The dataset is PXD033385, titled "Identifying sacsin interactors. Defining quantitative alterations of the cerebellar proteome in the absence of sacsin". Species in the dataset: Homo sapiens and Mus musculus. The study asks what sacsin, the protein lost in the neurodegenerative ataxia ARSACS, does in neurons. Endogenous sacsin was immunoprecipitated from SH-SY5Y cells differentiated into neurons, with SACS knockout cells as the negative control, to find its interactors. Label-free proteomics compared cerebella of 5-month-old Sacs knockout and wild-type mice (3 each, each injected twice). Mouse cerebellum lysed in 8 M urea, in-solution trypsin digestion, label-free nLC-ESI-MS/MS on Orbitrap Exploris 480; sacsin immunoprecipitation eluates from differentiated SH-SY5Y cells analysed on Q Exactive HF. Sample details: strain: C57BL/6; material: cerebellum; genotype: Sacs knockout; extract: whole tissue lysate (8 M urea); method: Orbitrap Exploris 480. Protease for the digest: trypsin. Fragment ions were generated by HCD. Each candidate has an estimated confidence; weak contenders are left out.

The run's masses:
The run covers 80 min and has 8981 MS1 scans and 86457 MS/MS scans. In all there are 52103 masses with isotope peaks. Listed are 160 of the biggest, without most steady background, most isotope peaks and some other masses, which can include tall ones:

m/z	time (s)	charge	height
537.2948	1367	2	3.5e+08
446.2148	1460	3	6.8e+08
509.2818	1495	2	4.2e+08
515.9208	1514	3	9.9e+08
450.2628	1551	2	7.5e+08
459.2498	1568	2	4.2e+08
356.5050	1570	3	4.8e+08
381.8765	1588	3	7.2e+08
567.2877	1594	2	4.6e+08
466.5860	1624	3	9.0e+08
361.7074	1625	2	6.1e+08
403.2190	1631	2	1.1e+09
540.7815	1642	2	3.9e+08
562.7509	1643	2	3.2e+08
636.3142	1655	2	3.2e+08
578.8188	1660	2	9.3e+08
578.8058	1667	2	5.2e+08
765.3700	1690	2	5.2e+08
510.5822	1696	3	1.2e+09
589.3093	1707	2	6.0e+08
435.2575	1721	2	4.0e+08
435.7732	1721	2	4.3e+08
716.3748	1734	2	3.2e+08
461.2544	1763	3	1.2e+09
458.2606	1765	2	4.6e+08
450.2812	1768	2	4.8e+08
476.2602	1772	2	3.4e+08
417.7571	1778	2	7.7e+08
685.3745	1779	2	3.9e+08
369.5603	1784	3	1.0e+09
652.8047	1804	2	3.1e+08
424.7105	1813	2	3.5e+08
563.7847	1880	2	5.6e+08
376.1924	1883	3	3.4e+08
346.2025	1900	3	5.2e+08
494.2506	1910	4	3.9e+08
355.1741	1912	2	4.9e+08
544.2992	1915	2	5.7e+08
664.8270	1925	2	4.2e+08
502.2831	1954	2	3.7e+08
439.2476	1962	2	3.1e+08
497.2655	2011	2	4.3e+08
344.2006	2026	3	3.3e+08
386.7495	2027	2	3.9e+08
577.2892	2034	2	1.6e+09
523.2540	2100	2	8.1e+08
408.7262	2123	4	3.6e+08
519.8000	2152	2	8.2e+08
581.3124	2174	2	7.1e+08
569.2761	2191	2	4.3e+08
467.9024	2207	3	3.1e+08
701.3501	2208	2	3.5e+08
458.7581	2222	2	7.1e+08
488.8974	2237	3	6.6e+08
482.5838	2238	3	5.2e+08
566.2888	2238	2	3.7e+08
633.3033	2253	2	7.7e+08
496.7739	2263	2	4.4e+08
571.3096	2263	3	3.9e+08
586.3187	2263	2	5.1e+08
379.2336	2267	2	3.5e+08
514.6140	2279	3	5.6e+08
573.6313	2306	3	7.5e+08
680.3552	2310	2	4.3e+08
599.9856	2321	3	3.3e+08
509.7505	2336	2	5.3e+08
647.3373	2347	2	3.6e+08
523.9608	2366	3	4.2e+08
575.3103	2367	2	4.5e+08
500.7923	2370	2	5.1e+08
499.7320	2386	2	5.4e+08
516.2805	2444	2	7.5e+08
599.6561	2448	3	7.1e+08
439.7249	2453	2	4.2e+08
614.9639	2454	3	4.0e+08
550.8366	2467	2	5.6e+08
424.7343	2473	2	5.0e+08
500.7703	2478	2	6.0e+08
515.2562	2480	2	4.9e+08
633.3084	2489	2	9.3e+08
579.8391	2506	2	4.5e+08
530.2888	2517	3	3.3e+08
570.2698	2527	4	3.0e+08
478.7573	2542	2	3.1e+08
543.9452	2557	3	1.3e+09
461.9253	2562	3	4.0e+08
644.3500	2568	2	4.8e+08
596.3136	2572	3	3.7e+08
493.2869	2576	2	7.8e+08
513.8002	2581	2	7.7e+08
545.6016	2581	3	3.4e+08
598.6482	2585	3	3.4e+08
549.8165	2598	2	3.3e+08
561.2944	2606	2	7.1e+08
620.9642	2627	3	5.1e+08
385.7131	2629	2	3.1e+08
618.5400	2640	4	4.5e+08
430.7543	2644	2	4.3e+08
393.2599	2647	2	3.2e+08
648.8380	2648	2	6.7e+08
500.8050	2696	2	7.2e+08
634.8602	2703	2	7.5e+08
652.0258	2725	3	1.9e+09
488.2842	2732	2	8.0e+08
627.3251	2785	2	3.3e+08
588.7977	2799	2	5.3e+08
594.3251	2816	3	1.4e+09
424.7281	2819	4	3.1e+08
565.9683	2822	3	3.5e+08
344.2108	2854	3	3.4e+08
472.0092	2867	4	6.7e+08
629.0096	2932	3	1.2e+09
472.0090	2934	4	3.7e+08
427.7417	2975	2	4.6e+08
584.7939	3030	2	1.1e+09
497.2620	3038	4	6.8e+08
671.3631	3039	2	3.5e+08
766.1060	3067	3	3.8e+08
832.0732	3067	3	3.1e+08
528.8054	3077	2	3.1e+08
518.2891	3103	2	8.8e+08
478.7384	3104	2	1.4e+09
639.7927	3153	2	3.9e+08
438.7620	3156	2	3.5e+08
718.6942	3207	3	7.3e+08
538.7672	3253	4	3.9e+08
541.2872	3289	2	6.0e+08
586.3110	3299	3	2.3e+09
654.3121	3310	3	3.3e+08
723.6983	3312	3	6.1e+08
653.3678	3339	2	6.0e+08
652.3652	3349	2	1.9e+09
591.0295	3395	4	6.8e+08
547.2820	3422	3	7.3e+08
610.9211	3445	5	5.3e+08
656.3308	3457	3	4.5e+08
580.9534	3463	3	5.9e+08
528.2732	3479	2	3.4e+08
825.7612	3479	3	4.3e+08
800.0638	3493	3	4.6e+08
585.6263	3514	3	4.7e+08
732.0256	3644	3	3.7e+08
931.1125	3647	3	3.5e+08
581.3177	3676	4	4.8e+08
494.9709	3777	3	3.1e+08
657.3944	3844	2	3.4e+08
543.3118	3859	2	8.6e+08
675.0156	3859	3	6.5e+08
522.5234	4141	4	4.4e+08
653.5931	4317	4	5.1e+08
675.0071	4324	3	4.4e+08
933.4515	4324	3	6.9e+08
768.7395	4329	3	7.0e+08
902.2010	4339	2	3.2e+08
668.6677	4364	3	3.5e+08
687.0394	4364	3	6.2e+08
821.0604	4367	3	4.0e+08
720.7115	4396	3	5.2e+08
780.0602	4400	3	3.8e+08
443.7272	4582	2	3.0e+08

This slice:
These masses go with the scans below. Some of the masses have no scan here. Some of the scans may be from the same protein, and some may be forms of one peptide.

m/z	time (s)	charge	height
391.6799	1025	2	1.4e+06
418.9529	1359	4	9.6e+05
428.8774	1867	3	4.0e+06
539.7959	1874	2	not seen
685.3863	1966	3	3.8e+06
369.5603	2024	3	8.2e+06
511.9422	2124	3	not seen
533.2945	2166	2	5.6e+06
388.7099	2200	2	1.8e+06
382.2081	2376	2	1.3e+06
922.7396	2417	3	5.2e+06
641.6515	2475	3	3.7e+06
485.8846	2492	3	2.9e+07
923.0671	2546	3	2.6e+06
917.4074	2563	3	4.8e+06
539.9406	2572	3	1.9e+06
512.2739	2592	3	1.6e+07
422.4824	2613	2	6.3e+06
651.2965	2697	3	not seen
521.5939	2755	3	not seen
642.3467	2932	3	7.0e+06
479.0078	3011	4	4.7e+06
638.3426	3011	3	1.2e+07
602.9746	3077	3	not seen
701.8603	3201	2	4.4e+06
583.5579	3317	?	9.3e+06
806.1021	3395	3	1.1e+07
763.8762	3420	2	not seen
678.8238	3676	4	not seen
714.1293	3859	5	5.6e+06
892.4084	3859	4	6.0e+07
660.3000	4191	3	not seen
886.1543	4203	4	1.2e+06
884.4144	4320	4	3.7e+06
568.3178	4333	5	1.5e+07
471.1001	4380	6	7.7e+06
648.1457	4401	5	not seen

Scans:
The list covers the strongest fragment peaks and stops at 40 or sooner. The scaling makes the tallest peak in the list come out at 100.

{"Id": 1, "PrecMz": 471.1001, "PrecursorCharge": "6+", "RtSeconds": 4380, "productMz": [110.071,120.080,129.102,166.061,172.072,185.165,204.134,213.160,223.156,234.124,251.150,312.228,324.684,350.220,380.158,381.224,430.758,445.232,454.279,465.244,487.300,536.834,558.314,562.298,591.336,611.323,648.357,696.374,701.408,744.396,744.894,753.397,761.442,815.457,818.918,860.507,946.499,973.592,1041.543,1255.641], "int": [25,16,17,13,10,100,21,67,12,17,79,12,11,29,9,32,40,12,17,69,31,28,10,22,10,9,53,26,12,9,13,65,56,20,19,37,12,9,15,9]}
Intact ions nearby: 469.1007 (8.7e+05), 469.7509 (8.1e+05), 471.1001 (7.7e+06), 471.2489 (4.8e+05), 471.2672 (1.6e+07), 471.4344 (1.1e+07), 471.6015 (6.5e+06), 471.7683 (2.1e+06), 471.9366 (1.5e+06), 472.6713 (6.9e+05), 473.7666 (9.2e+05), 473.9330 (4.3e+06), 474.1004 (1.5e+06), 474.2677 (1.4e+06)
Candidates:
* LHVDPENFRLLGNMIVIVLGHHLGK (firm, 99%)
What each peak is:
204.134 y2
454.279 y4
591.336 y5
648.357 y6
324.684 y6(2+)
761.442 y7
381.224 y7(2+)
860.507 y8
430.758 y8(2+)
973.592 y9
487.300 y9(2+)
536.834 y10(2+)
251.150 b2
350.220 b3
465.244 b4
562.298 b5
611.323 b10(2+)
696.374 b12(2+)
753.397 b13(2+)
818.918 b14(2+)
129.102 y1-H2O
744.396 b13-H2O(2+)
223.156 a2
172.072 internal GN
185.165 internal IV-CO
213.160 internal IV
312.228 internal VIV
445.232 internal LGHH
110.071 imm H
120.080 imm F
744.894 b13-H2O(2+) 13C

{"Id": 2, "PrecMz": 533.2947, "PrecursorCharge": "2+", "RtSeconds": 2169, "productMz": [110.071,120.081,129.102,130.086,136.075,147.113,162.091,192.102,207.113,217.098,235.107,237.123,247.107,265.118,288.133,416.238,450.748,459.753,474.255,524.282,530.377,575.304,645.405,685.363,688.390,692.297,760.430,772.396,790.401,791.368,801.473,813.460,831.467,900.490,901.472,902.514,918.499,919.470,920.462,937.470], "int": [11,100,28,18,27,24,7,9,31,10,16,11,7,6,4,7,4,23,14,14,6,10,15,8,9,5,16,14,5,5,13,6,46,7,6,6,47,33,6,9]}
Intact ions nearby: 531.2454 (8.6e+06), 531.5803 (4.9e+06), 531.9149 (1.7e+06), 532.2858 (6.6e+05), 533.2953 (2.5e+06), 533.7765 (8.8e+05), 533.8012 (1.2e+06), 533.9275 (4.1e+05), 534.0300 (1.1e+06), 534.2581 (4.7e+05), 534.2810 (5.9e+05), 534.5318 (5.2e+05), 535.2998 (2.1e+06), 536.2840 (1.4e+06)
Candidates:
* YTLLTPTEK (firm, 99%)
What each peak is:
147.113 y1
474.255 y4
575.304 y5
688.390 y6
801.473 y7
902.514 y8
265.118 b2
919.470 b8
129.102 y1-H2O
130.086 y1-NH3
247.107 b2-H2O
901.472 b8-H2O
237.123 a2
136.075 imm Y

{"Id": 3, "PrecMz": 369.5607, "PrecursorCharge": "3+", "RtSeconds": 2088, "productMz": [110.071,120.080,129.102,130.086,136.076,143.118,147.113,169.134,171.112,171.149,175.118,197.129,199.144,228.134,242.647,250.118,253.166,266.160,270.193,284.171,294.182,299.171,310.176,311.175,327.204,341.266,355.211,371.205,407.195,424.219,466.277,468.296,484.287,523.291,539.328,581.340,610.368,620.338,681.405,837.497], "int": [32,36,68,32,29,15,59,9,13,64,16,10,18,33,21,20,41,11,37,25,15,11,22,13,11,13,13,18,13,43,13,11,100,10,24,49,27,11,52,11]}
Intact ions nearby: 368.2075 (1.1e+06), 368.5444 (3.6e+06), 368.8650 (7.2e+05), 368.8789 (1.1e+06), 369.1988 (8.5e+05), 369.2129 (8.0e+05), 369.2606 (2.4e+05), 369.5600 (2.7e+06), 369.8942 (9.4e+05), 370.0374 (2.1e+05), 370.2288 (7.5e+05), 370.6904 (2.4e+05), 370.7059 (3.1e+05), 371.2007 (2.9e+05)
Candidates:
* VVAGVAAALAHK (firm, 99%)
What each peak is:
147.113 y1
284.171 y2
355.211 y3
468.296 y4
539.328 y5
610.368 y6
681.405 y7
837.497 y9
199.144 b2
327.204 b4
129.102 y1-H2O
130.086 y1-NH3
266.160 y2-H2O
171.149 a2
228.134 internal VAG
299.171 internal AGVA
110.071 imm H

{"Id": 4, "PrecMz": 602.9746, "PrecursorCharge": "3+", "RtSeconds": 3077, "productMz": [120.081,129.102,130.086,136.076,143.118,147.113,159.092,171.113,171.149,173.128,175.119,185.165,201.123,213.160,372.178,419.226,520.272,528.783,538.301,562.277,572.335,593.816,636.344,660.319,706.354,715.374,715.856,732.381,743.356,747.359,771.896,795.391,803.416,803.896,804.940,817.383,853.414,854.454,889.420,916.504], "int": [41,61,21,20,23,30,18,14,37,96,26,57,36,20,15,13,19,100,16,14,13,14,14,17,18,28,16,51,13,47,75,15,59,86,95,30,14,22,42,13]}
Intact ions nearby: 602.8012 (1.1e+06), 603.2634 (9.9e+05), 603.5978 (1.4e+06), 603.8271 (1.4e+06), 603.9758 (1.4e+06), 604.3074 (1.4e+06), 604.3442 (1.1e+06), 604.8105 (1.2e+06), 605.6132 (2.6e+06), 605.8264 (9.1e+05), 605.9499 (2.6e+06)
Candidates:
* TVLSNVQEELDRM[+15.9949]TR (good, 90%)
What each peak is:
175.119 y1
747.359 y12(2+)
803.896 y13(2+)
201.123 b2
562.277 y4-NH3
771.896 y13-CH4SO(2+)
795.391 y13-NH3(2+)
173.128 a2
372.178 internal EEL

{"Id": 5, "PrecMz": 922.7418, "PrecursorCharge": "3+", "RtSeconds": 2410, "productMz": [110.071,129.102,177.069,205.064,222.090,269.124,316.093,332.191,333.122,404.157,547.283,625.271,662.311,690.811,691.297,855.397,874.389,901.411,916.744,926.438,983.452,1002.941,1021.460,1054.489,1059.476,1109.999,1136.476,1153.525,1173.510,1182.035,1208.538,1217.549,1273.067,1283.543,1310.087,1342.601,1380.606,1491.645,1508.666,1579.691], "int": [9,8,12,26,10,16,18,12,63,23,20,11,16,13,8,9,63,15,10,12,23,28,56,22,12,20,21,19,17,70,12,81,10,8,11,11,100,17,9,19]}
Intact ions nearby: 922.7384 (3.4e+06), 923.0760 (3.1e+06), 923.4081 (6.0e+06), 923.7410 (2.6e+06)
Candidates:
* M[+15.9949]GQAGSTISNSHAQPFDFPDDSQNAK (firm, 99%)
What each peak is:
332.191 y3
547.283 y5
662.311 y6
874.389 y8
1021.460 y9
1136.476 y10
1283.543 y11
1380.606 y12
690.811 y12(2+)
1508.666 y13
1579.691 y14
1002.941 y18(2+)
1059.476 y19(2+)
1109.999 y20(2+)
1153.525 y21(2+)
1182.035 y22(2+)
1217.549 y23(2+)
1310.087 y25(2+)
205.064 b2
333.122 b3
404.157 b4
129.102 y1-H2O
1491.645 y13-NH3
1173.510 y22-NH3(2+)
1208.538 y23-H2O(2+)
1273.067 y24-NH3(2+)
269.124 b3-CH4SO
316.093 b3-NH3
177.069 a2
901.411 parent-CH4SO(3+)
916.744 parent-H2O(3+)
110.071 imm H

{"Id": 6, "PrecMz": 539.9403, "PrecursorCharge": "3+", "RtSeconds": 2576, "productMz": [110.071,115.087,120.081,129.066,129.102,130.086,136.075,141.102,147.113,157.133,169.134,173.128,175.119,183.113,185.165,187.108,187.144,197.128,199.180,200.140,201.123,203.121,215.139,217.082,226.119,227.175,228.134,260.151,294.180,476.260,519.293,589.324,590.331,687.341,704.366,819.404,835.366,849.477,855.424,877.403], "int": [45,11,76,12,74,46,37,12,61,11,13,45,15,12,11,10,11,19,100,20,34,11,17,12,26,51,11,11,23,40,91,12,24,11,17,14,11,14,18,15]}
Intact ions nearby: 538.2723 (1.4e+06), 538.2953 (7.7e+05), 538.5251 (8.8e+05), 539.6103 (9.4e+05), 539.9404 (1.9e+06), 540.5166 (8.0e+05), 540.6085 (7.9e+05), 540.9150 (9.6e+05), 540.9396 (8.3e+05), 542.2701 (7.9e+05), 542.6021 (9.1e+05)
Candidates:
* IILTDENDNAPQFK (firm, 99%)
What each peak is:
147.113 y1
294.180 y2
519.293 y4
260.151 y4(2+)
590.331 y5
704.366 y6
819.404 y7
227.175 b2
129.102 y1-H2O
130.086 y1-NH3
687.341 y6-NH3
199.180 a2
187.144 internal LT-CO
197.128 internal LT-H2O
215.139 internal LT
217.082 internal TD
226.119 internal PQ
120.081 imm F

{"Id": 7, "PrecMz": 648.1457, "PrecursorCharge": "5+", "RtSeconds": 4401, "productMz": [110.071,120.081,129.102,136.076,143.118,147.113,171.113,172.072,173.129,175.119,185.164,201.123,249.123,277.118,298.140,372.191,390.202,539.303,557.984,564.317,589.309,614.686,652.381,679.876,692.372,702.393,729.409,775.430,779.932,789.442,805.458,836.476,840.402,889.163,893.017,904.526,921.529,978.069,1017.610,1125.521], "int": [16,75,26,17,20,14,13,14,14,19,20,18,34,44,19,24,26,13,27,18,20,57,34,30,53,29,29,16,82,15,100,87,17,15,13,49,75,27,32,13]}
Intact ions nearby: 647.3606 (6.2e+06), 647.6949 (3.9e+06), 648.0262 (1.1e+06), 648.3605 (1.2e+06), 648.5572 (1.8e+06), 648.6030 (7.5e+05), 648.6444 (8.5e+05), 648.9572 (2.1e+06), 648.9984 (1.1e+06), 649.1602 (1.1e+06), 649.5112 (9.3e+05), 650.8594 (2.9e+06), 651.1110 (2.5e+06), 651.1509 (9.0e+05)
Candidates:
* GNSEGFFNIDSLLGIITVAQRLDHVHLNR as its M+1 isotope (good, 85%)
What each peak is:
175.119 y1
539.303 y4
775.430 y6
679.876 y11(2+)
729.409 y12(2+)
779.932 y13(2+)
836.476 y14(2+)
557.984 y14(3+)
893.017 y15(2+)
921.529 y16(2+)
614.686 y16(3+)
978.069 y17(2+)
652.381 y17(3+)
172.072 b2
143.118 internal LG-CO
171.113 internal LG
173.129 internal SL-CO
201.123 internal SL
110.071 imm H
120.081 imm F

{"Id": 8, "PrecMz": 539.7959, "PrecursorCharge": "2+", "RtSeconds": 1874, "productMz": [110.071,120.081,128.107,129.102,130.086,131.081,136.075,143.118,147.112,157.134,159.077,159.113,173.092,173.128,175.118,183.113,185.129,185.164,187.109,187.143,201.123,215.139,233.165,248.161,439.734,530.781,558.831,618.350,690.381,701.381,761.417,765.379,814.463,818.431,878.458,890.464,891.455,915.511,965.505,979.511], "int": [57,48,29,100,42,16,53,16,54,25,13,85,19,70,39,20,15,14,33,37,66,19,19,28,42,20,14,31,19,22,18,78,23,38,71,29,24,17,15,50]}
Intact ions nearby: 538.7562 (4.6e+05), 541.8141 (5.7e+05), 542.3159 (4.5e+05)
Candidates:
* VTLM[+15.9949]EQLTK (firm, 99%)
What each peak is:
147.112 y1
248.161 y2
618.350 y5
765.379 y6
878.458 y7
439.734 y7(2+)
979.511 y8
201.123 b2
129.102 y1-H2O
130.086 y1-NH3
701.381 y6-CH4SO
814.463 y7-CH4SO
915.511 y8-CH4SO
183.113 b2-H2O
173.128 a2
530.781 parent-H2O(2+)

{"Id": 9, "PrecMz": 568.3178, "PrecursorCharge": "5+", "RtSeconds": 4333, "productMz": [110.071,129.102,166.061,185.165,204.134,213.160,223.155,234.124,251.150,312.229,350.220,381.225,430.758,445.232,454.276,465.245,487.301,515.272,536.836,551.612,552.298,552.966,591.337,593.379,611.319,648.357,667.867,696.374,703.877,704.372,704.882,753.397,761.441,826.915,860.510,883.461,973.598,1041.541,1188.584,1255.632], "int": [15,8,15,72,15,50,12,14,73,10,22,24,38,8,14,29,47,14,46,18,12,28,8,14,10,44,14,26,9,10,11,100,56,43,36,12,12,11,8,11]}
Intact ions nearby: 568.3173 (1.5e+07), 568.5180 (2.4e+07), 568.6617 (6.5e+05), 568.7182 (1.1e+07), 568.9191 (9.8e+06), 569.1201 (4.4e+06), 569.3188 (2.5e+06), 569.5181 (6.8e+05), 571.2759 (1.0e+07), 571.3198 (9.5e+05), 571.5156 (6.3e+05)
Relative to scan 1, the neutral mass is about 16.00 Da heavier. Recurring here: scan 1's y6, y7, y7(2+), y8, y8(2+), y9, y9(2+) and y10(2+). Moved by the same mass, divided by the ion's charge: that scan's b14(2+) to 826.915.
Candidates:
* LHVDPENFRLLGNM[+15.9949]IVIVLGHHLGK (firm, 99%)
What each peak is:
204.134 y2
454.276 y4
591.337 y5
648.357 y6
761.441 y7
381.225 y7(2+)
860.510 y8
430.758 y8(2+)
973.598 y9
487.301 y9(2+)
536.836 y10(2+)
593.379 y11(2+)
251.150 b2
350.220 b3
465.245 b4
611.319 b10(2+)
667.867 b11(2+)
696.374 b12(2+)
753.397 b13(2+)
826.915 b14(2+)
551.612 b14(3+)
883.461 b15(2+)
129.102 y1-H2O
223.155 a2
185.165 internal IV-CO
213.160 internal IV
312.229 internal VIV
445.232 internal LGHH
110.071 imm H

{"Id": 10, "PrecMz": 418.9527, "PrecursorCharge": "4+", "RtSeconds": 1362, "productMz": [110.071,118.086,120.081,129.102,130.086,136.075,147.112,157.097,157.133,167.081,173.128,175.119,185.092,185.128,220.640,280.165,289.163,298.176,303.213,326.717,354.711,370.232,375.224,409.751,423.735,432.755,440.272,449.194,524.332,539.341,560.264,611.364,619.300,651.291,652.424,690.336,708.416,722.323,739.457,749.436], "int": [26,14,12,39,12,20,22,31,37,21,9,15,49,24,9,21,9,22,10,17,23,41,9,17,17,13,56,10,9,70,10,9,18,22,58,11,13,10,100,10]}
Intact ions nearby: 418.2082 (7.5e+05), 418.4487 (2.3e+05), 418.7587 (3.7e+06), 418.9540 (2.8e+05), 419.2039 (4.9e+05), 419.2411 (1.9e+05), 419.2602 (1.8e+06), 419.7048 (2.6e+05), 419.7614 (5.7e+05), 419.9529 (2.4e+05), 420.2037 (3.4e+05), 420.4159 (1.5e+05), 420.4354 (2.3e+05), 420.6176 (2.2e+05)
Candidates: not identified

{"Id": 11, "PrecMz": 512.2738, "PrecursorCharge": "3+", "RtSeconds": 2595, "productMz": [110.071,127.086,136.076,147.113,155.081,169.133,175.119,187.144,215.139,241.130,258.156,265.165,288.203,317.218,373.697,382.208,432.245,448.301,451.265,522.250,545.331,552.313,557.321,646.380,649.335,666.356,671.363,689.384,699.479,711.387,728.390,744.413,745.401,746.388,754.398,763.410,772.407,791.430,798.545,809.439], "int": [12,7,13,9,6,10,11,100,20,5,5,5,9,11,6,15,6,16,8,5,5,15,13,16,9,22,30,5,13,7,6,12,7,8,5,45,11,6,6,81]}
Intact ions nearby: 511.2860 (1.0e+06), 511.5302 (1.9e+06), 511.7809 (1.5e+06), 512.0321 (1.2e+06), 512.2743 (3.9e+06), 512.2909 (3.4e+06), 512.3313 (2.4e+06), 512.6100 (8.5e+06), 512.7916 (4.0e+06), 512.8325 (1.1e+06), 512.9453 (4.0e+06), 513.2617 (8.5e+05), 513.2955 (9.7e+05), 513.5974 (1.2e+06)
Candidates:
* TRWLNTPNTYLR (firm, 99%)
What each peak is:
175.119 y1
288.203 y2
451.265 y3
552.313 y4
666.356 y5
763.410 y6
382.208 y6(2+)
258.156 b2
557.321 b4
671.363 b5
772.407 b6
649.335 y5-NH3
745.401 y6-H2O
746.388 y6-NH3
373.697 y6-NH3(2+)
241.130 b2-NH3
754.398 b6-H2O
744.413 a6
136.076 imm Y

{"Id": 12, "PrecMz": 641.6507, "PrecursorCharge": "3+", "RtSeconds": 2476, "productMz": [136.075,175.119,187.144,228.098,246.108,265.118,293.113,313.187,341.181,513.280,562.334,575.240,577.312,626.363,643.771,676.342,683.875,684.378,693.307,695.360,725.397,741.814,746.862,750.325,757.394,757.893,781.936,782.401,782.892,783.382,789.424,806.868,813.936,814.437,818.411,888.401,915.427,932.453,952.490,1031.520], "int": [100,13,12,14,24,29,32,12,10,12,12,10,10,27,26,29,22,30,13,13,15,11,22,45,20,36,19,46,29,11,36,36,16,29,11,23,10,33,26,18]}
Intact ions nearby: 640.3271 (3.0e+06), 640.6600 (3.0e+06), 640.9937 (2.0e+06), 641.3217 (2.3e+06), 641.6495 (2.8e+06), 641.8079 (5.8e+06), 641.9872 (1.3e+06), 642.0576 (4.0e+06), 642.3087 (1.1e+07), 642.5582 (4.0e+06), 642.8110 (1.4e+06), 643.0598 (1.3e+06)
Candidates:
* GRGLEYLYLSVHDEDR as its M+1 isotope (fair, 75%)
What each peak is:
175.119 y1
513.280 b5
676.342 b6
789.424 b7
952.490 b8
136.075 imm Y

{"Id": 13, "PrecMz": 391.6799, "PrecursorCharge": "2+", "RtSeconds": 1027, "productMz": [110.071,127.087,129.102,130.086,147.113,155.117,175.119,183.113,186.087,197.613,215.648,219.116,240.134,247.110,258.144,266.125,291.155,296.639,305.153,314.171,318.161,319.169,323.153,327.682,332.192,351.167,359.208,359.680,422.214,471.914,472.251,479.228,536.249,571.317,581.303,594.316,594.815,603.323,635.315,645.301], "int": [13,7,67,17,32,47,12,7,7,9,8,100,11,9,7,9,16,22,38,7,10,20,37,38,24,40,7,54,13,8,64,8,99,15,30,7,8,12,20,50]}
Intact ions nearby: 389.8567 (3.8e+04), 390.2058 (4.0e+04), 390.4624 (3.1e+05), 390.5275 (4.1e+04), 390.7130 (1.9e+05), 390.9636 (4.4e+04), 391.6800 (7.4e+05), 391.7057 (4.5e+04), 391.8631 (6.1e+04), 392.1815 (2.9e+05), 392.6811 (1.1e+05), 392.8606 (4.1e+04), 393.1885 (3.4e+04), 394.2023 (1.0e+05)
Candidates:
* M[+15.9949]VGM[+15.9949]GQK (firm, 99%)
What each peak is:
147.113 y1
332.192 y3
479.228 y4
536.249 y5
635.315 y6
318.161 y6(2+)
247.110 b2
129.102 y1-H2O
130.086 y1-NH3
258.144 y2-NH3
472.251 y5-CH4SO
571.317 y6-CH4SO
183.113 b2-CH4SO
240.134 b3-CH4SO
219.116 a2
359.680 parent-CH4SO(2+)

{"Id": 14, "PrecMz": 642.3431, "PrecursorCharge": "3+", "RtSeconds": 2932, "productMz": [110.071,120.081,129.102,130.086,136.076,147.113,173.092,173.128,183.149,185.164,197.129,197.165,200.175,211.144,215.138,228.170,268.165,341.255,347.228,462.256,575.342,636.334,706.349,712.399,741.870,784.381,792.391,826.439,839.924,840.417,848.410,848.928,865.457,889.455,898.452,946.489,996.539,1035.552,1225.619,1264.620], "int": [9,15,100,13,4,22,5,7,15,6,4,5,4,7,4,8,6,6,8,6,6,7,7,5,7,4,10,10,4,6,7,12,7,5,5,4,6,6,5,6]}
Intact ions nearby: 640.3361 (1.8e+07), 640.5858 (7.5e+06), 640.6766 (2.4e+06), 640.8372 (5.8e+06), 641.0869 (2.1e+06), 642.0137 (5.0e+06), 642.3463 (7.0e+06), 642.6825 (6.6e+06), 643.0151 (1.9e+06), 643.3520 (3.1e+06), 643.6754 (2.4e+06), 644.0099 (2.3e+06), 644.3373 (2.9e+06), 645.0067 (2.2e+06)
Candidates:
* KVIT[-18.0106]AFNDDLNHLDSLK (tentative, 55%)
* KVITAFND[-18.0106]DLNHLDSLK (speculative, 15%)
* KVITAFNDD[-18.0106]LNHLDSLK (speculative, 15%)
The peaks do not settle the modification site.
What each peak is, assuming the first:
147.113 y1
347.228 y3
462.256 y4
575.342 y5
712.399 y6
826.439 y7
228.170 b2
341.255 b3
129.102 y1-H2O
130.086 y1-NH3
840.417 y15-H2O(2+)
211.144 b2-NH3
200.175 a2
636.334 parent-H2O(3+)
268.165 internal IT[-18.0106]A
110.071 imm H
120.081 imm F

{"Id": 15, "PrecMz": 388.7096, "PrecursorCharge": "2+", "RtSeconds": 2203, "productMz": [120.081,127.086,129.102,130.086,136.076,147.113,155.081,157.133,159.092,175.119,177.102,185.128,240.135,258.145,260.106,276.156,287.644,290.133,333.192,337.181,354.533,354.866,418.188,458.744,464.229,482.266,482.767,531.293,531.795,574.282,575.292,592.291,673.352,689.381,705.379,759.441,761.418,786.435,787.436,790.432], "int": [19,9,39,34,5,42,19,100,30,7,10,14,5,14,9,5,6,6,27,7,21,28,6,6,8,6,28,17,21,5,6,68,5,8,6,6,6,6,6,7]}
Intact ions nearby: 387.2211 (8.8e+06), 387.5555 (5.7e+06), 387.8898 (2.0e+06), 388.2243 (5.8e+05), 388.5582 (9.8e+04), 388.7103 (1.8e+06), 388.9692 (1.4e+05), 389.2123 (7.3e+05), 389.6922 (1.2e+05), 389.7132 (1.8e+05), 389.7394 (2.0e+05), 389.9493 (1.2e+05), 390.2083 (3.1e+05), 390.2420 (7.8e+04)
Candidates:
* ALGAMWK (good, 95%)
What each peak is:
147.113 y1
333.192 y2
464.229 y3
592.291 y5
705.379 y6
185.128 b2
129.102 y1-H2O
130.086 y1-NH3
157.133 a2
260.106 internal GAM
159.092 imm W

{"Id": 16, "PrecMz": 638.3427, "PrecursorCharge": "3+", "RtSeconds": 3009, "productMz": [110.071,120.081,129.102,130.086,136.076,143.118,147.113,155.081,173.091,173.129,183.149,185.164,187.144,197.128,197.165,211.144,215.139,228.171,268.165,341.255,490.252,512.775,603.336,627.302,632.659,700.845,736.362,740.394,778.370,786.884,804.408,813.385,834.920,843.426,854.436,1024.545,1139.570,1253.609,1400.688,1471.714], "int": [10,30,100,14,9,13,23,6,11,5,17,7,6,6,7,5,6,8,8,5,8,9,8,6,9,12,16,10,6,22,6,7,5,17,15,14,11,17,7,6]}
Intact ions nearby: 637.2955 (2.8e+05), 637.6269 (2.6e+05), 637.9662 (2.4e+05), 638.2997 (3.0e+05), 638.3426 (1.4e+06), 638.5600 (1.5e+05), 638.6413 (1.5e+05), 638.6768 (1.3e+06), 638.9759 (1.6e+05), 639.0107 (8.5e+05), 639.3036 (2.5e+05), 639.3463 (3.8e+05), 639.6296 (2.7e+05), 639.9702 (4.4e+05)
Candidates:
* KVITAFNDGLNHLDS[+27.9949]LK (good, 85%)
What each peak is:
147.113 y1
490.252 y4
603.336 y5
740.394 y6
854.436 y7
1024.545 y9
512.775 y9(2+)
1139.570 y10
1253.609 y11
1400.688 y12
700.845 y12(2+)
1471.714 y13
736.362 y13(2+)
786.884 y14(2+)
843.426 y15(2+)
228.171 b2
341.255 b3
129.102 y1-H2O
130.086 y1-NH3
778.370 y14-NH3(2+)
834.920 y15-NH3(2+)
211.144 b2-NH3
155.081 internal TA-H2O
173.091 internal TA
187.144 internal IT-CO
197.128 internal IT-H2O
215.139 internal IT
110.071 imm H
120.081 imm F

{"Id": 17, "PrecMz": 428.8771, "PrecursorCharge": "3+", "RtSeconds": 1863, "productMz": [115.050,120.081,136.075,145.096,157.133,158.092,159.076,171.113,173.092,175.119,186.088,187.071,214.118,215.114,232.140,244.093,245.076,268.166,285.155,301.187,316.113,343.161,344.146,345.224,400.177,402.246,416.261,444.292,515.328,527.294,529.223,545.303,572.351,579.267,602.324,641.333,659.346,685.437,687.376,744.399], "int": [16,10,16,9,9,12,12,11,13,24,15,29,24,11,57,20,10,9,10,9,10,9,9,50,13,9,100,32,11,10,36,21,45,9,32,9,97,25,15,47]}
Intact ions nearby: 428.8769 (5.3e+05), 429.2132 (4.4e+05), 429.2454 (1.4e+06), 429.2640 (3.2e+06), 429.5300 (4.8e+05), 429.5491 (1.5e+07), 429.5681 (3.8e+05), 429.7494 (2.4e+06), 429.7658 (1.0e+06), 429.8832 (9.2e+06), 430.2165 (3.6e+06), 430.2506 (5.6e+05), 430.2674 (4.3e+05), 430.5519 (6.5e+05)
Candidates: no peptide assigned

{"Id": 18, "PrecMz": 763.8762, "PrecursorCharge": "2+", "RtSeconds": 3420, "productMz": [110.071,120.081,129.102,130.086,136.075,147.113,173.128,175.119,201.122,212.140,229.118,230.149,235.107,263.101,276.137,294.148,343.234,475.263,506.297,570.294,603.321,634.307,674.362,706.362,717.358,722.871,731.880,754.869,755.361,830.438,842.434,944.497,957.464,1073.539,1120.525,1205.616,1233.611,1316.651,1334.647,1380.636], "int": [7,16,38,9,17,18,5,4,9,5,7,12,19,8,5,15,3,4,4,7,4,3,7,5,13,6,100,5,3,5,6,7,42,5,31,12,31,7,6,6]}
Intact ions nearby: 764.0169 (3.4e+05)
Candidates:
* DLAGRDLTDYLM[+15.9949]K (firm, 99%)
What each peak is:
147.113 y1
294.148 y2
570.294 y4
706.362 y12(2+)
229.118 b2
842.434 b8
957.464 b9
1120.525 b10
1233.611 b11
1380.636 b12
129.102 y1-H2O
130.086 y1-NH3
230.149 y2-CH4SO
276.137 y2-H2O
343.234 y3-CH4SO
506.297 y4-CH4SO
674.362 y12-CH4SO(2+)
1316.651 b12-CH4SO
201.122 a2
1205.616 a11
731.880 parent-CH4SO(2+)
754.869 parent-H2O(2+)
755.361 parent-NH3(2+)
136.075 imm Y

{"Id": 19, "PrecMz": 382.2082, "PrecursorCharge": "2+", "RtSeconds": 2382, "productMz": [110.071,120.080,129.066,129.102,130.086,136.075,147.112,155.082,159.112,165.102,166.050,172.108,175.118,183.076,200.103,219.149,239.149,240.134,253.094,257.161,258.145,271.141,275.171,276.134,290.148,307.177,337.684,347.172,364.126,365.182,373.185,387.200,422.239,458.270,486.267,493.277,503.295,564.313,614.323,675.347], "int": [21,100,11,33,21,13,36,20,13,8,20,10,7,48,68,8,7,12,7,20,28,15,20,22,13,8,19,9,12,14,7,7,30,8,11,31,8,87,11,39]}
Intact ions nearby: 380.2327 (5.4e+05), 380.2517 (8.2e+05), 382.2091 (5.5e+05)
Candidates:
* AQAAFQK (firm, 99%)
What each peak is:
147.112 y1
275.171 y2
422.239 y3
493.277 y4
564.313 y5
200.103 b2
271.141 b3
129.102 y1-H2O
130.086 y1-NH3
257.161 y2-H2O
258.145 y2-NH3
675.347 y6-NH3
183.076 b2-NH3
172.108 a2
276.134 internal FQ
290.148 internal AAF
347.172 internal AFQ
120.080 imm F

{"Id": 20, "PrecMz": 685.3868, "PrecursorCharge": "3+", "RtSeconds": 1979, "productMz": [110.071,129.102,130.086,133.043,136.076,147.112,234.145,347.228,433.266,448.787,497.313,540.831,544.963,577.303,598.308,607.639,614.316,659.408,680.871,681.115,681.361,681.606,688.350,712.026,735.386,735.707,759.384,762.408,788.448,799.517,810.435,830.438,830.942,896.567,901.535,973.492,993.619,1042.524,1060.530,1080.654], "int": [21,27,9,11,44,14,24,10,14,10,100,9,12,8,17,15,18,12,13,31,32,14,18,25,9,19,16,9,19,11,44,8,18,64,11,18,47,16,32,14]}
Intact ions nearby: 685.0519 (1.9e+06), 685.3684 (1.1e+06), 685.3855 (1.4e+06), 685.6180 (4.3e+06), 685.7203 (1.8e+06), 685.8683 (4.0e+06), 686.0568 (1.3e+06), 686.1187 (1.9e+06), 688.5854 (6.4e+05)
Candidates: unknown
Some peaks fit a peptide that may have been co-isolated: KLEEGGPVYSPPAQVVVRK (3+, m/z 685.05): y1 147.112, b6 614.316, y7 799.517, b8 810.435, y8 896.567, b9 973.492, y9 993.619, b10 1060.530, y10 1080.654

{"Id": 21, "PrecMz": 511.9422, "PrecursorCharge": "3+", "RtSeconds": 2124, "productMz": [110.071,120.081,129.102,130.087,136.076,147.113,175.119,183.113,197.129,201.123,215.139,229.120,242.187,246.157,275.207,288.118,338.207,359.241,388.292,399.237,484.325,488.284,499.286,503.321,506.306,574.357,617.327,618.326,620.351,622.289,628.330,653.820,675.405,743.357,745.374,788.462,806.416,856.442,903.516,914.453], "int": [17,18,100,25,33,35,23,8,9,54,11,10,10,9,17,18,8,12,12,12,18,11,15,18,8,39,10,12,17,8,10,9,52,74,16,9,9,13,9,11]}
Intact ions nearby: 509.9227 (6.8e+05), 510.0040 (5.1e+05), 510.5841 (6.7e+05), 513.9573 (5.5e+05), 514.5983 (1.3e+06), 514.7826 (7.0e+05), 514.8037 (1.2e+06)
Candidates:
* VNRLGSTGENFLAR (good, 90%)
What each peak is:
175.119 y1
246.157 y2
359.241 y3
506.306 y4
620.351 y5
806.416 y7
120.081 imm F

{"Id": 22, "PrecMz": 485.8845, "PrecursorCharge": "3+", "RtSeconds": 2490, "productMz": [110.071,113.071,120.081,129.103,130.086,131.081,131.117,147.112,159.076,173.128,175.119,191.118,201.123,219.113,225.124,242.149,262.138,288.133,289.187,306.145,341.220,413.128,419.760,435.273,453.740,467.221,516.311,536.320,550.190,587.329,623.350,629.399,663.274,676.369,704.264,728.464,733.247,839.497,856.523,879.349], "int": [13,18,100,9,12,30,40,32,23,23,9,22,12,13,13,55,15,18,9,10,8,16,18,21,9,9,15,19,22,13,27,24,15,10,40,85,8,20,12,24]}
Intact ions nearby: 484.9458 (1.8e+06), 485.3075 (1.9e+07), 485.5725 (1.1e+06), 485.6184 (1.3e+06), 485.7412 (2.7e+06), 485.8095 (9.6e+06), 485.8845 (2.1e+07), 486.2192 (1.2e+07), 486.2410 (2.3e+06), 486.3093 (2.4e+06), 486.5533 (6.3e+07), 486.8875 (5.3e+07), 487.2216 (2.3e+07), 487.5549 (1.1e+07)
Candidates:
* GTFASLSELHC[+47.9847]DK (good, 90%)
What each peak is:
147.112 y1
262.138 y2
413.128 y3
550.190 y4
663.274 y5
879.349 y7
159.076 b2
306.145 b3
129.103 y1-H2O
130.086 y1-NH3
288.133 b3-H2O
131.081 a2
467.221 internal SELH
110.071 imm H
120.081 imm F

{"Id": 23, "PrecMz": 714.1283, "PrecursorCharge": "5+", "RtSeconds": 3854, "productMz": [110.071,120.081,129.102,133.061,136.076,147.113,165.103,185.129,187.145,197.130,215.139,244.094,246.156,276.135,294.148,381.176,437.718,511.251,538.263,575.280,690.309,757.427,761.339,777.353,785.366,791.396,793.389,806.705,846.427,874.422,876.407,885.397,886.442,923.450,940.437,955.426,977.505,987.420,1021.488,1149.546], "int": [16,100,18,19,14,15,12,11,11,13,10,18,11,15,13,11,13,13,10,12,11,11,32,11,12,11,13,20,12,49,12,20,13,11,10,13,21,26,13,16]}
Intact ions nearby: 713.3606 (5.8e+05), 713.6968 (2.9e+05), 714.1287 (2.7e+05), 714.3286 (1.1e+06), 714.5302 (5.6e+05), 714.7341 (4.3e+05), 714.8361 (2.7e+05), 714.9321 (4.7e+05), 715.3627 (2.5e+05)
Candidates:
* FRC[+57.0215]PEALFQPSFLGM[+15.9949]ESC[+57.0215]GIHETTFNSIM[+15.9949]K (good, 90%)
What each peak is:
147.113 y1
294.148 y2
777.353 y13(2+)
885.397 y15(2+)
987.420 y17(2+)
806.705 y21(3+)
690.309 b5
761.339 b6
381.176 b6(2+)
874.422 b7
437.718 b7(2+)
1021.488 b8
511.251 b8(2+)
1149.546 b9
575.280 b9(2+)
129.102 y1-H2O
940.437 y8-NH3
876.407 y15-H2O(2+)
955.426 b16-NH3(2+)
846.427 a7
185.129 internal AL
276.135 internal FQ
110.071 imm H
120.081 imm F

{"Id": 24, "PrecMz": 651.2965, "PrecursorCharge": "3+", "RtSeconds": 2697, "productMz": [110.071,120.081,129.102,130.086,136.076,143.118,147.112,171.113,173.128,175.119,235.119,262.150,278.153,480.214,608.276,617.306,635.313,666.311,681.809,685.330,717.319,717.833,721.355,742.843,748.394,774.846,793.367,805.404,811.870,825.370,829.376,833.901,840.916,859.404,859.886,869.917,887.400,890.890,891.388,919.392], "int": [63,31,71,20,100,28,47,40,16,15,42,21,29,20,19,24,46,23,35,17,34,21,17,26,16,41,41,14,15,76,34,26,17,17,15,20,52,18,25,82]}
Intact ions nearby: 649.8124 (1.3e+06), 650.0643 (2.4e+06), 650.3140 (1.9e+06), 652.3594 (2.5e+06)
Candidates:
* LGMTDAFGGRADFSGM[+15.9949]SSK as its M+1 isotope (firm, 99%)
What each peak is:
147.112 y1
608.276 y12(2+)
681.809 y13(2+)
717.319 y14(2+)
774.846 y15(2+)
825.370 y16(2+)
890.890 y17(2+)
919.392 y18(2+)
171.113 b2
793.367 b8
129.102 y1-H2O
130.086 y1-NH3
685.330 y14-CH4SO(2+)
742.843 y15-CH4SO(2+)
887.400 y18-CH4SO(2+)
143.118 a2
120.081 imm F
891.388 y17(2+) 13C

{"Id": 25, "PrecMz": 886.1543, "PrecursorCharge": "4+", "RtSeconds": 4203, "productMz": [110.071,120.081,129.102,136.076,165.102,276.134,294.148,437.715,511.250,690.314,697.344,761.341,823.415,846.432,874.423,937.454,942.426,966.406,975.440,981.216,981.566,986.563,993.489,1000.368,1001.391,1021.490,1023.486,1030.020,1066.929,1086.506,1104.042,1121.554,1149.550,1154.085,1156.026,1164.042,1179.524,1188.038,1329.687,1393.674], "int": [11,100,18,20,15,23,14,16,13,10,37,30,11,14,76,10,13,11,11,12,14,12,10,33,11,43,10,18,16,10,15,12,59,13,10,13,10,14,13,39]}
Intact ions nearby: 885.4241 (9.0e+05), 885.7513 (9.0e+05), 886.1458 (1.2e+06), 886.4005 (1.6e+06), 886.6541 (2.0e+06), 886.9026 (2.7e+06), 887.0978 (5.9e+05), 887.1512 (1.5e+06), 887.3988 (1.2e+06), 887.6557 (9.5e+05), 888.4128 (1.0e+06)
Candidates:
* FRC[+57.0215]PEALFQPSFLGMESC[+47.9847]GIHETTFNSIM[+15.9949]K (speculative, 35%)
What each peak is:
294.148 y2
1086.506 y9
1393.674 y12
697.344 y12(2+)
761.341 b6
874.423 b7
437.715 b7(2+)
1021.490 b8
511.250 b8(2+)
1149.550 b9
129.102 y1-H2O
1329.687 y12-CH4SO
846.432 a7
1121.554 a9
276.134 internal FQ
110.071 imm H
120.081 imm F

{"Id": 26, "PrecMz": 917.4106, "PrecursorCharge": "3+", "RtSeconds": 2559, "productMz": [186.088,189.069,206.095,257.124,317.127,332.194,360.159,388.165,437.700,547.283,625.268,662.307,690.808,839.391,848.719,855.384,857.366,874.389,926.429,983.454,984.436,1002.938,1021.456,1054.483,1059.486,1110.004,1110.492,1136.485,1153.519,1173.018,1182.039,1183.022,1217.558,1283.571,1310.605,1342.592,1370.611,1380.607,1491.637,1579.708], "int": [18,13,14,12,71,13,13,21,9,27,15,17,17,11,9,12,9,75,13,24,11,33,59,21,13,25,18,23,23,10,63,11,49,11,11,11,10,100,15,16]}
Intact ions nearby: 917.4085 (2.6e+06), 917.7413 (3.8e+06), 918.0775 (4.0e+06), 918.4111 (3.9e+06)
Against scan 5, this peptide measures about 15.99 Da lighter. Recurring here: that scan's y12(2+), y14, y18(2+), y19(2+), y20(2+), y21(2+), y22(2+) and y23(2+). Shifted by that mass: scan 5's b2 to 189.069, b3 to 317.127, b4 to 388.165.
Candidates:
* MGQAGSTISNSHAQPFDFPDDSQNAK (firm, 99%)
What each peak is:
332.194 y3
547.283 y5
662.307 y6
874.389 y8
437.700 y8(2+)
1021.456 y9
1136.485 y10
1283.571 y11
1380.607 y12
690.808 y12(2+)
1579.708 y14
1002.938 y18(2+)
1059.486 y19(2+)
1110.004 y20(2+)
1153.519 y21(2+)
1182.039 y22(2+)
1217.558 y23(2+)
189.069 b2
317.127 b3
388.165 b4
1370.611 b14
857.366 y8-NH3
1491.637 y13-NH3
1173.018 y22-H2O(2+)
186.088 internal GQ
257.124 internal GQA

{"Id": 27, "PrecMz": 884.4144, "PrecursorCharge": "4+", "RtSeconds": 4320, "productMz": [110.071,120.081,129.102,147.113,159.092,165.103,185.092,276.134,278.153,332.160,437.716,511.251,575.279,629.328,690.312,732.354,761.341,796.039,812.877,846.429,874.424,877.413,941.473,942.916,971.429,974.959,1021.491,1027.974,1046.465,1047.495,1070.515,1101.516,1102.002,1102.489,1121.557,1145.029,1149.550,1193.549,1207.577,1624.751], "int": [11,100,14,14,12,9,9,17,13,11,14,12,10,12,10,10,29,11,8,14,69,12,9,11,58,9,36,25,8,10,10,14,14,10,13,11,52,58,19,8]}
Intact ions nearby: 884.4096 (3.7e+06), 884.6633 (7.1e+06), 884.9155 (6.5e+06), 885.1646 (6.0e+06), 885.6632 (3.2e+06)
Relative to scan 23, this peptide measures about 31.98 Da lighter. Recurring here: that scan's b6, b7, b7(2+), b8, b8(2+), b9, b9(2+) and y1. Shifted by that mass, divided by the ion's charge: scan 23's y17(2+) to 971.429, y21(3+) to 796.039.
Candidates:
* FRC[+57.0215]PEALFQPSFLGMESC[+57.0215]GIHETTFNSIMK (firm, 99%)
What each peak is:
147.113 y1
278.153 y2
941.473 y8
1070.515 y9
1207.577 y10
1624.751 y14
812.877 y14(2+)
942.916 y16(2+)
971.429 y17(2+)
1027.974 y18(2+)
1101.516 y19(2+)
1145.029 y20(2+)
1193.549 y21(2+)
796.039 y21(3+)
690.312 b5
761.341 b6
874.424 b7
437.716 b7(2+)
1021.491 b8
511.251 b8(2+)
1149.550 b9
575.279 b9(2+)
129.102 y1-H2O
846.429 a7
1121.557 a9
185.092 internal PS
276.134 internal FQ
332.160 internal PSF
110.071 imm H
120.081 imm F

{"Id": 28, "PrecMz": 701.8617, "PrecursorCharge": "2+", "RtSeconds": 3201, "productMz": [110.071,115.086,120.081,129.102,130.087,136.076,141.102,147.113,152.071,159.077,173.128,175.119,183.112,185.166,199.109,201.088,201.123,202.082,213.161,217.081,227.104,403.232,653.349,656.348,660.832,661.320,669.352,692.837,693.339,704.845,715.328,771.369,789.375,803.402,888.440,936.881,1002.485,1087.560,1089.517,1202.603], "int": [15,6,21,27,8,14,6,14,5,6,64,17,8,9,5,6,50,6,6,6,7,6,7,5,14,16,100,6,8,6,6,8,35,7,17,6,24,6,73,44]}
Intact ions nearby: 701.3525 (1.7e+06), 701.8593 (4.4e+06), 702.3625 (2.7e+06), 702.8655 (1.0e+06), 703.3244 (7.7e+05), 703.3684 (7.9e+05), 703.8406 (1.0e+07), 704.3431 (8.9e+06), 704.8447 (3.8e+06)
Candidates:
* TVLSNVQEELDR (firm, 99%)
What each peak is:
175.119 y1
403.232 y3
661.320 y5
789.375 y6
888.440 y7
1002.485 y8
1089.517 y9
1202.603 y10
201.123 b2
771.369 y6-H2O
183.112 b2-H2O
173.128 a2
185.166 internal VL-CO
202.082 internal SN
213.161 internal VL

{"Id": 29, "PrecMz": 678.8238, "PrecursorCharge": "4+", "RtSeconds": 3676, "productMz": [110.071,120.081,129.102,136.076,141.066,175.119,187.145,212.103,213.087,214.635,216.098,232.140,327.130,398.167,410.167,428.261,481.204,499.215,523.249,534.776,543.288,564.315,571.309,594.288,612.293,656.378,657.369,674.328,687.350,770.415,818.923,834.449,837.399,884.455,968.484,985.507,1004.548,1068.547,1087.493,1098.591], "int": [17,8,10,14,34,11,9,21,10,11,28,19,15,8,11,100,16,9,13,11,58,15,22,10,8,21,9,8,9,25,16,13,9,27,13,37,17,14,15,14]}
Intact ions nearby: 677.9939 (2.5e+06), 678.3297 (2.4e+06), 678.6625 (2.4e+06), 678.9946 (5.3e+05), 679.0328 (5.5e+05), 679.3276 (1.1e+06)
Candidates:
* EHLLAPC[+57.0215]LNEYTAISYYHSQFR (tentative, 60%)
What each peak is:
175.119 y1
674.328 y5
837.399 y6
1087.493 y8
564.315 b5
110.071 imm H
120.081 imm F
136.076 imm Y

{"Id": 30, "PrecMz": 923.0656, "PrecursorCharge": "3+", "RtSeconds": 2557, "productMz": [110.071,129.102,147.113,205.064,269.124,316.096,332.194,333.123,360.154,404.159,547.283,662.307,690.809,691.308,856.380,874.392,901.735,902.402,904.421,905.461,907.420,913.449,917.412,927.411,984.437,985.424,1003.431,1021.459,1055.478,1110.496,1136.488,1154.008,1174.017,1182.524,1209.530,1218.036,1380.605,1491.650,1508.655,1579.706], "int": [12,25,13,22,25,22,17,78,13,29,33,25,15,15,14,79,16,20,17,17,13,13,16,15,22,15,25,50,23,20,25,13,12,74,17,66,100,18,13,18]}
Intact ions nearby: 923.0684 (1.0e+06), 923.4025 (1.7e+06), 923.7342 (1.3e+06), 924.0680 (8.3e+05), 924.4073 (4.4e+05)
Relative to scan 5, the neutral mass is about 0.97 Da heavier. Shared peaks include scan 5's y6, y8, y9, y10, y12, y12(2+), y13 and y14. Moved by the same mass, divided by the ion's charge: that scan's y18(2+) to 1003.431, y20(2+) to 1110.496, y21(2+) to 1154.008, y22(2+) to 1182.524, y23(2+) to 1218.036.
Candidates:
* M[+15.9949]GQAGSTISN[+0.9840]SHAQPFDFPDDSQNAK (good, 95%)
What each peak is:
147.113 y1
332.194 y3
547.283 y5
662.307 y6
874.392 y8
1021.459 y9
1136.488 y10
1380.605 y12
690.809 y12(2+)
1508.655 y13
1579.706 y14
902.402 y16(2+)
1003.431 y18(2+)
1110.496 y20(2+)
1154.008 y21(2+)
1182.524 y22(2+)
1218.036 y23(2+)
205.064 b2
333.123 b3
404.159 b4
129.102 y1-H2O
856.380 y8-H2O
1491.650 y13-NH3
1174.017 y22-NH3(2+)
1209.530 y23-NH3(2+)
269.124 b3-CH4SO
316.096 b3-NH3
901.735 parent-CH4SO(3+)
360.154 internal PFD
110.071 imm H
691.308 y12(2+) 13C

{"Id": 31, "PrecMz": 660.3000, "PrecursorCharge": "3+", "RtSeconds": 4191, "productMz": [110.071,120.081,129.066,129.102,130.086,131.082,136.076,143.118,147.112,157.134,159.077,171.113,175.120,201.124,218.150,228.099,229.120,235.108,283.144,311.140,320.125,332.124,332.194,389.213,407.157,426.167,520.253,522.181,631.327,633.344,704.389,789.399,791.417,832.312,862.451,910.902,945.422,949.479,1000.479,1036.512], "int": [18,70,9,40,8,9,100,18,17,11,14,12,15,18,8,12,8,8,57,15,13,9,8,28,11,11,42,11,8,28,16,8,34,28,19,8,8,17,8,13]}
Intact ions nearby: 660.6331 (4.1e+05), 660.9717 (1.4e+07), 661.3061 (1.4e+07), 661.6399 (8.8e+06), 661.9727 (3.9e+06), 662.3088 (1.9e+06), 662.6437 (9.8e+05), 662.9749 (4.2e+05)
Candidates: not identified

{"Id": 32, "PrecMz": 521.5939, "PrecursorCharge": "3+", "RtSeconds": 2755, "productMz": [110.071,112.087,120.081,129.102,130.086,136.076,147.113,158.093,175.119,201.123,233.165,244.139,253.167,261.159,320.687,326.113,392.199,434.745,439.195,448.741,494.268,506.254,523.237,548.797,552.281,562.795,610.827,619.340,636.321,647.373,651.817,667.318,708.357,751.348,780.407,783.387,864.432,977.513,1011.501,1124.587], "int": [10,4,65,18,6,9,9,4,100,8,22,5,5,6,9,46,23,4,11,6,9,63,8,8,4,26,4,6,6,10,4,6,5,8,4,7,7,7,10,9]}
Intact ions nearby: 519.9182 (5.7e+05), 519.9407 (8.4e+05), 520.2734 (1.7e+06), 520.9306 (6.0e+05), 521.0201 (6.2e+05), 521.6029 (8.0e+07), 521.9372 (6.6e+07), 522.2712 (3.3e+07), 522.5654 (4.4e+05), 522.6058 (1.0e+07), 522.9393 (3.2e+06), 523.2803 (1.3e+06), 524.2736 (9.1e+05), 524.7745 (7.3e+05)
Candidates:
* FLNRHDLDLIC[+47.9847]R (good, 90%)
What each peak is:
175.119 y1
326.113 y2
439.195 y3
552.281 y4
651.817 y10(2+)
708.357 y11(2+)
261.159 b2
783.387 b6
392.199 b6(2+)
448.741 b7(2+)
1011.501 b8
506.254 b8(2+)
1124.587 b9
562.795 b9(2+)
619.340 b10(2+)
158.093 y1-NH3
610.827 b10-NH3(2+)
233.165 a2
523.237 internal NRHD
110.071 imm H
112.087 imm R-NH3
120.081 imm F

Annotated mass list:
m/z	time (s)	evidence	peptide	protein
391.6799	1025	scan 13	M[+15.9949]VGM[+15.9949]GQK	Actg1 (or a close relative)
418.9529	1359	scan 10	unassigned	-
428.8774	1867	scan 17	unassigned	-
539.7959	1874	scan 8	VTLM[+15.9949]EQLTK	Pgm2l1
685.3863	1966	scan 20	unassigned	-
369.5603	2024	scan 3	VVAGVAAALAHK	a variant or close relative of Hbb-b1
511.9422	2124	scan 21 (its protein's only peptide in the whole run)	VNRLGSTGENFLAR	Amacr (rests on one peptide)
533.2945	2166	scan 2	YTLLTPTEK	Fat2
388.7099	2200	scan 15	ALGAMWK	Trim9
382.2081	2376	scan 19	AQAAFQK	Hbb-b1 (or a close relative)
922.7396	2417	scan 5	M[+15.9949]GQAGSTISNSHAQPFDFPDDSQNAK	Gja1
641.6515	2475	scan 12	GRGLEYLYLSVHDEDR as its M+1 isotope (uncertain)	Dync1li2, if the peptide is right
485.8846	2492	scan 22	GTFASLSELHC[+47.9847]DK	Hbb-b1 (or a close relative)
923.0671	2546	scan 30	M[+15.9949]GQAGSTISN[+0.9840]SHAQPFDFPDDSQNAK	Gja1
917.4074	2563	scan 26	MGQAGSTISNSHAQPFDFPDDSQNAK	Gja1
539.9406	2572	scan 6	IILTDENDNAPQFK	Fat2
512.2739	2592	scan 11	TRWLNTPNTYLR	Add2
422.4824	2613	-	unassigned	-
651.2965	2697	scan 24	LGMTDAFGGRADFSGM[+15.9949]SSK as its M+1 isotope	Serpinb6
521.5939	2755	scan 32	FLNRHDLDLIC[+47.9847]R	Ppp1cb
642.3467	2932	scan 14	KVIT[-18.0106]AFNDDLNHLDSLK (site uncertain)	a variant or close relative of Hbb-b1
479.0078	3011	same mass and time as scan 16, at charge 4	KVITAFNDGLNHLDS[+27.9949]LK	Hbb-b1 (or a close relative)
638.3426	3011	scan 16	KVITAFNDGLNHLDS[+27.9949]LK	Hbb-b1 (or a close relative)
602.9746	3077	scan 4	TVLSNVQEELDRM[+15.9949]TR	Dync1li2
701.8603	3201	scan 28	TVLSNVQEELDR	Dync1li2
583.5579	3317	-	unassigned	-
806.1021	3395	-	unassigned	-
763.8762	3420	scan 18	DLAGRDLTDYLM[+15.9949]K	Actg1 (or a close relative)
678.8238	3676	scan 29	EHLLAPC[+57.0215]LNEYTAISYYHSQFR (uncertain)	Fat2, if the peptide is right
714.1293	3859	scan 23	FRC[+57.0215]PEALFQPSFLGM[+15.9949]ESC[+57.0215]GIHETTFNSIM[+15.9949]K	Actg1 (or a close relative)
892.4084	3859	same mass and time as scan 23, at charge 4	FRC[+57.0215]PEALFQPSFLGM[+15.9949]ESC[+57.0215]GIHETTFNSIM[+15.9949]K	Actg1 (or a close relative)
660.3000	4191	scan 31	unassigned	-
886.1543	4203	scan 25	FRC[+57.0215]PEALFQPSFLGMESC[+47.9847]GIHETTFNSIM[+15.9949]K (only a guess)	Actg1 (or a close relative), if the peptide is right
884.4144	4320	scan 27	FRC[+57.0215]PEALFQPSFLGMESC[+57.0215]GIHETTFNSIMK	Actg1 (or a close relative)
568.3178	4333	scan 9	LHVDPENFRLLGNM[+15.9949]IVIVLGHHLGK	Hbb-b1 (or a close relative)
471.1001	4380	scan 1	LHVDPENFRLLGNMIVIVLGHHLGK	Hbb-b1 (or a close relative)
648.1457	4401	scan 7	GNSEGFFNIDSLLGIITVAQRLDHVHLNR as its M+1 isotope	Fat2

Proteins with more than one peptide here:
- Scans 1, 3, 9, 14, 16, 19 and 22: 6 peptides of Hemoglobin subunit beta-1 (Hbb-b1, P02088) or of its close relatives.
- Scans 2, 6 and 7: 3 peptides of Protocadherin Fat 2 (Fat2, Q5F226). These scans cover residues 857-865, 1597-1625 and 2573-2586 of its 4351 residues. Scan 29 may belong here too.
- Scans 4 and 28: 2 peptides of Cytoplasmic dynein 1 light intermediate chain 2 (Dync1li2, Q6PDL0). These scans cover residues 463-477 of its 492 residues. Scan 12 may belong here too.
- Scans 13, 18, 23 and 27: 3 peptides of Actin, cytoplasmic 2 (Actg1, P63260). These scans cover residues 44-50, 179-191 and 255-284 of its 375 residues. Each could also come from a close relative. Scan 25 may belong here too.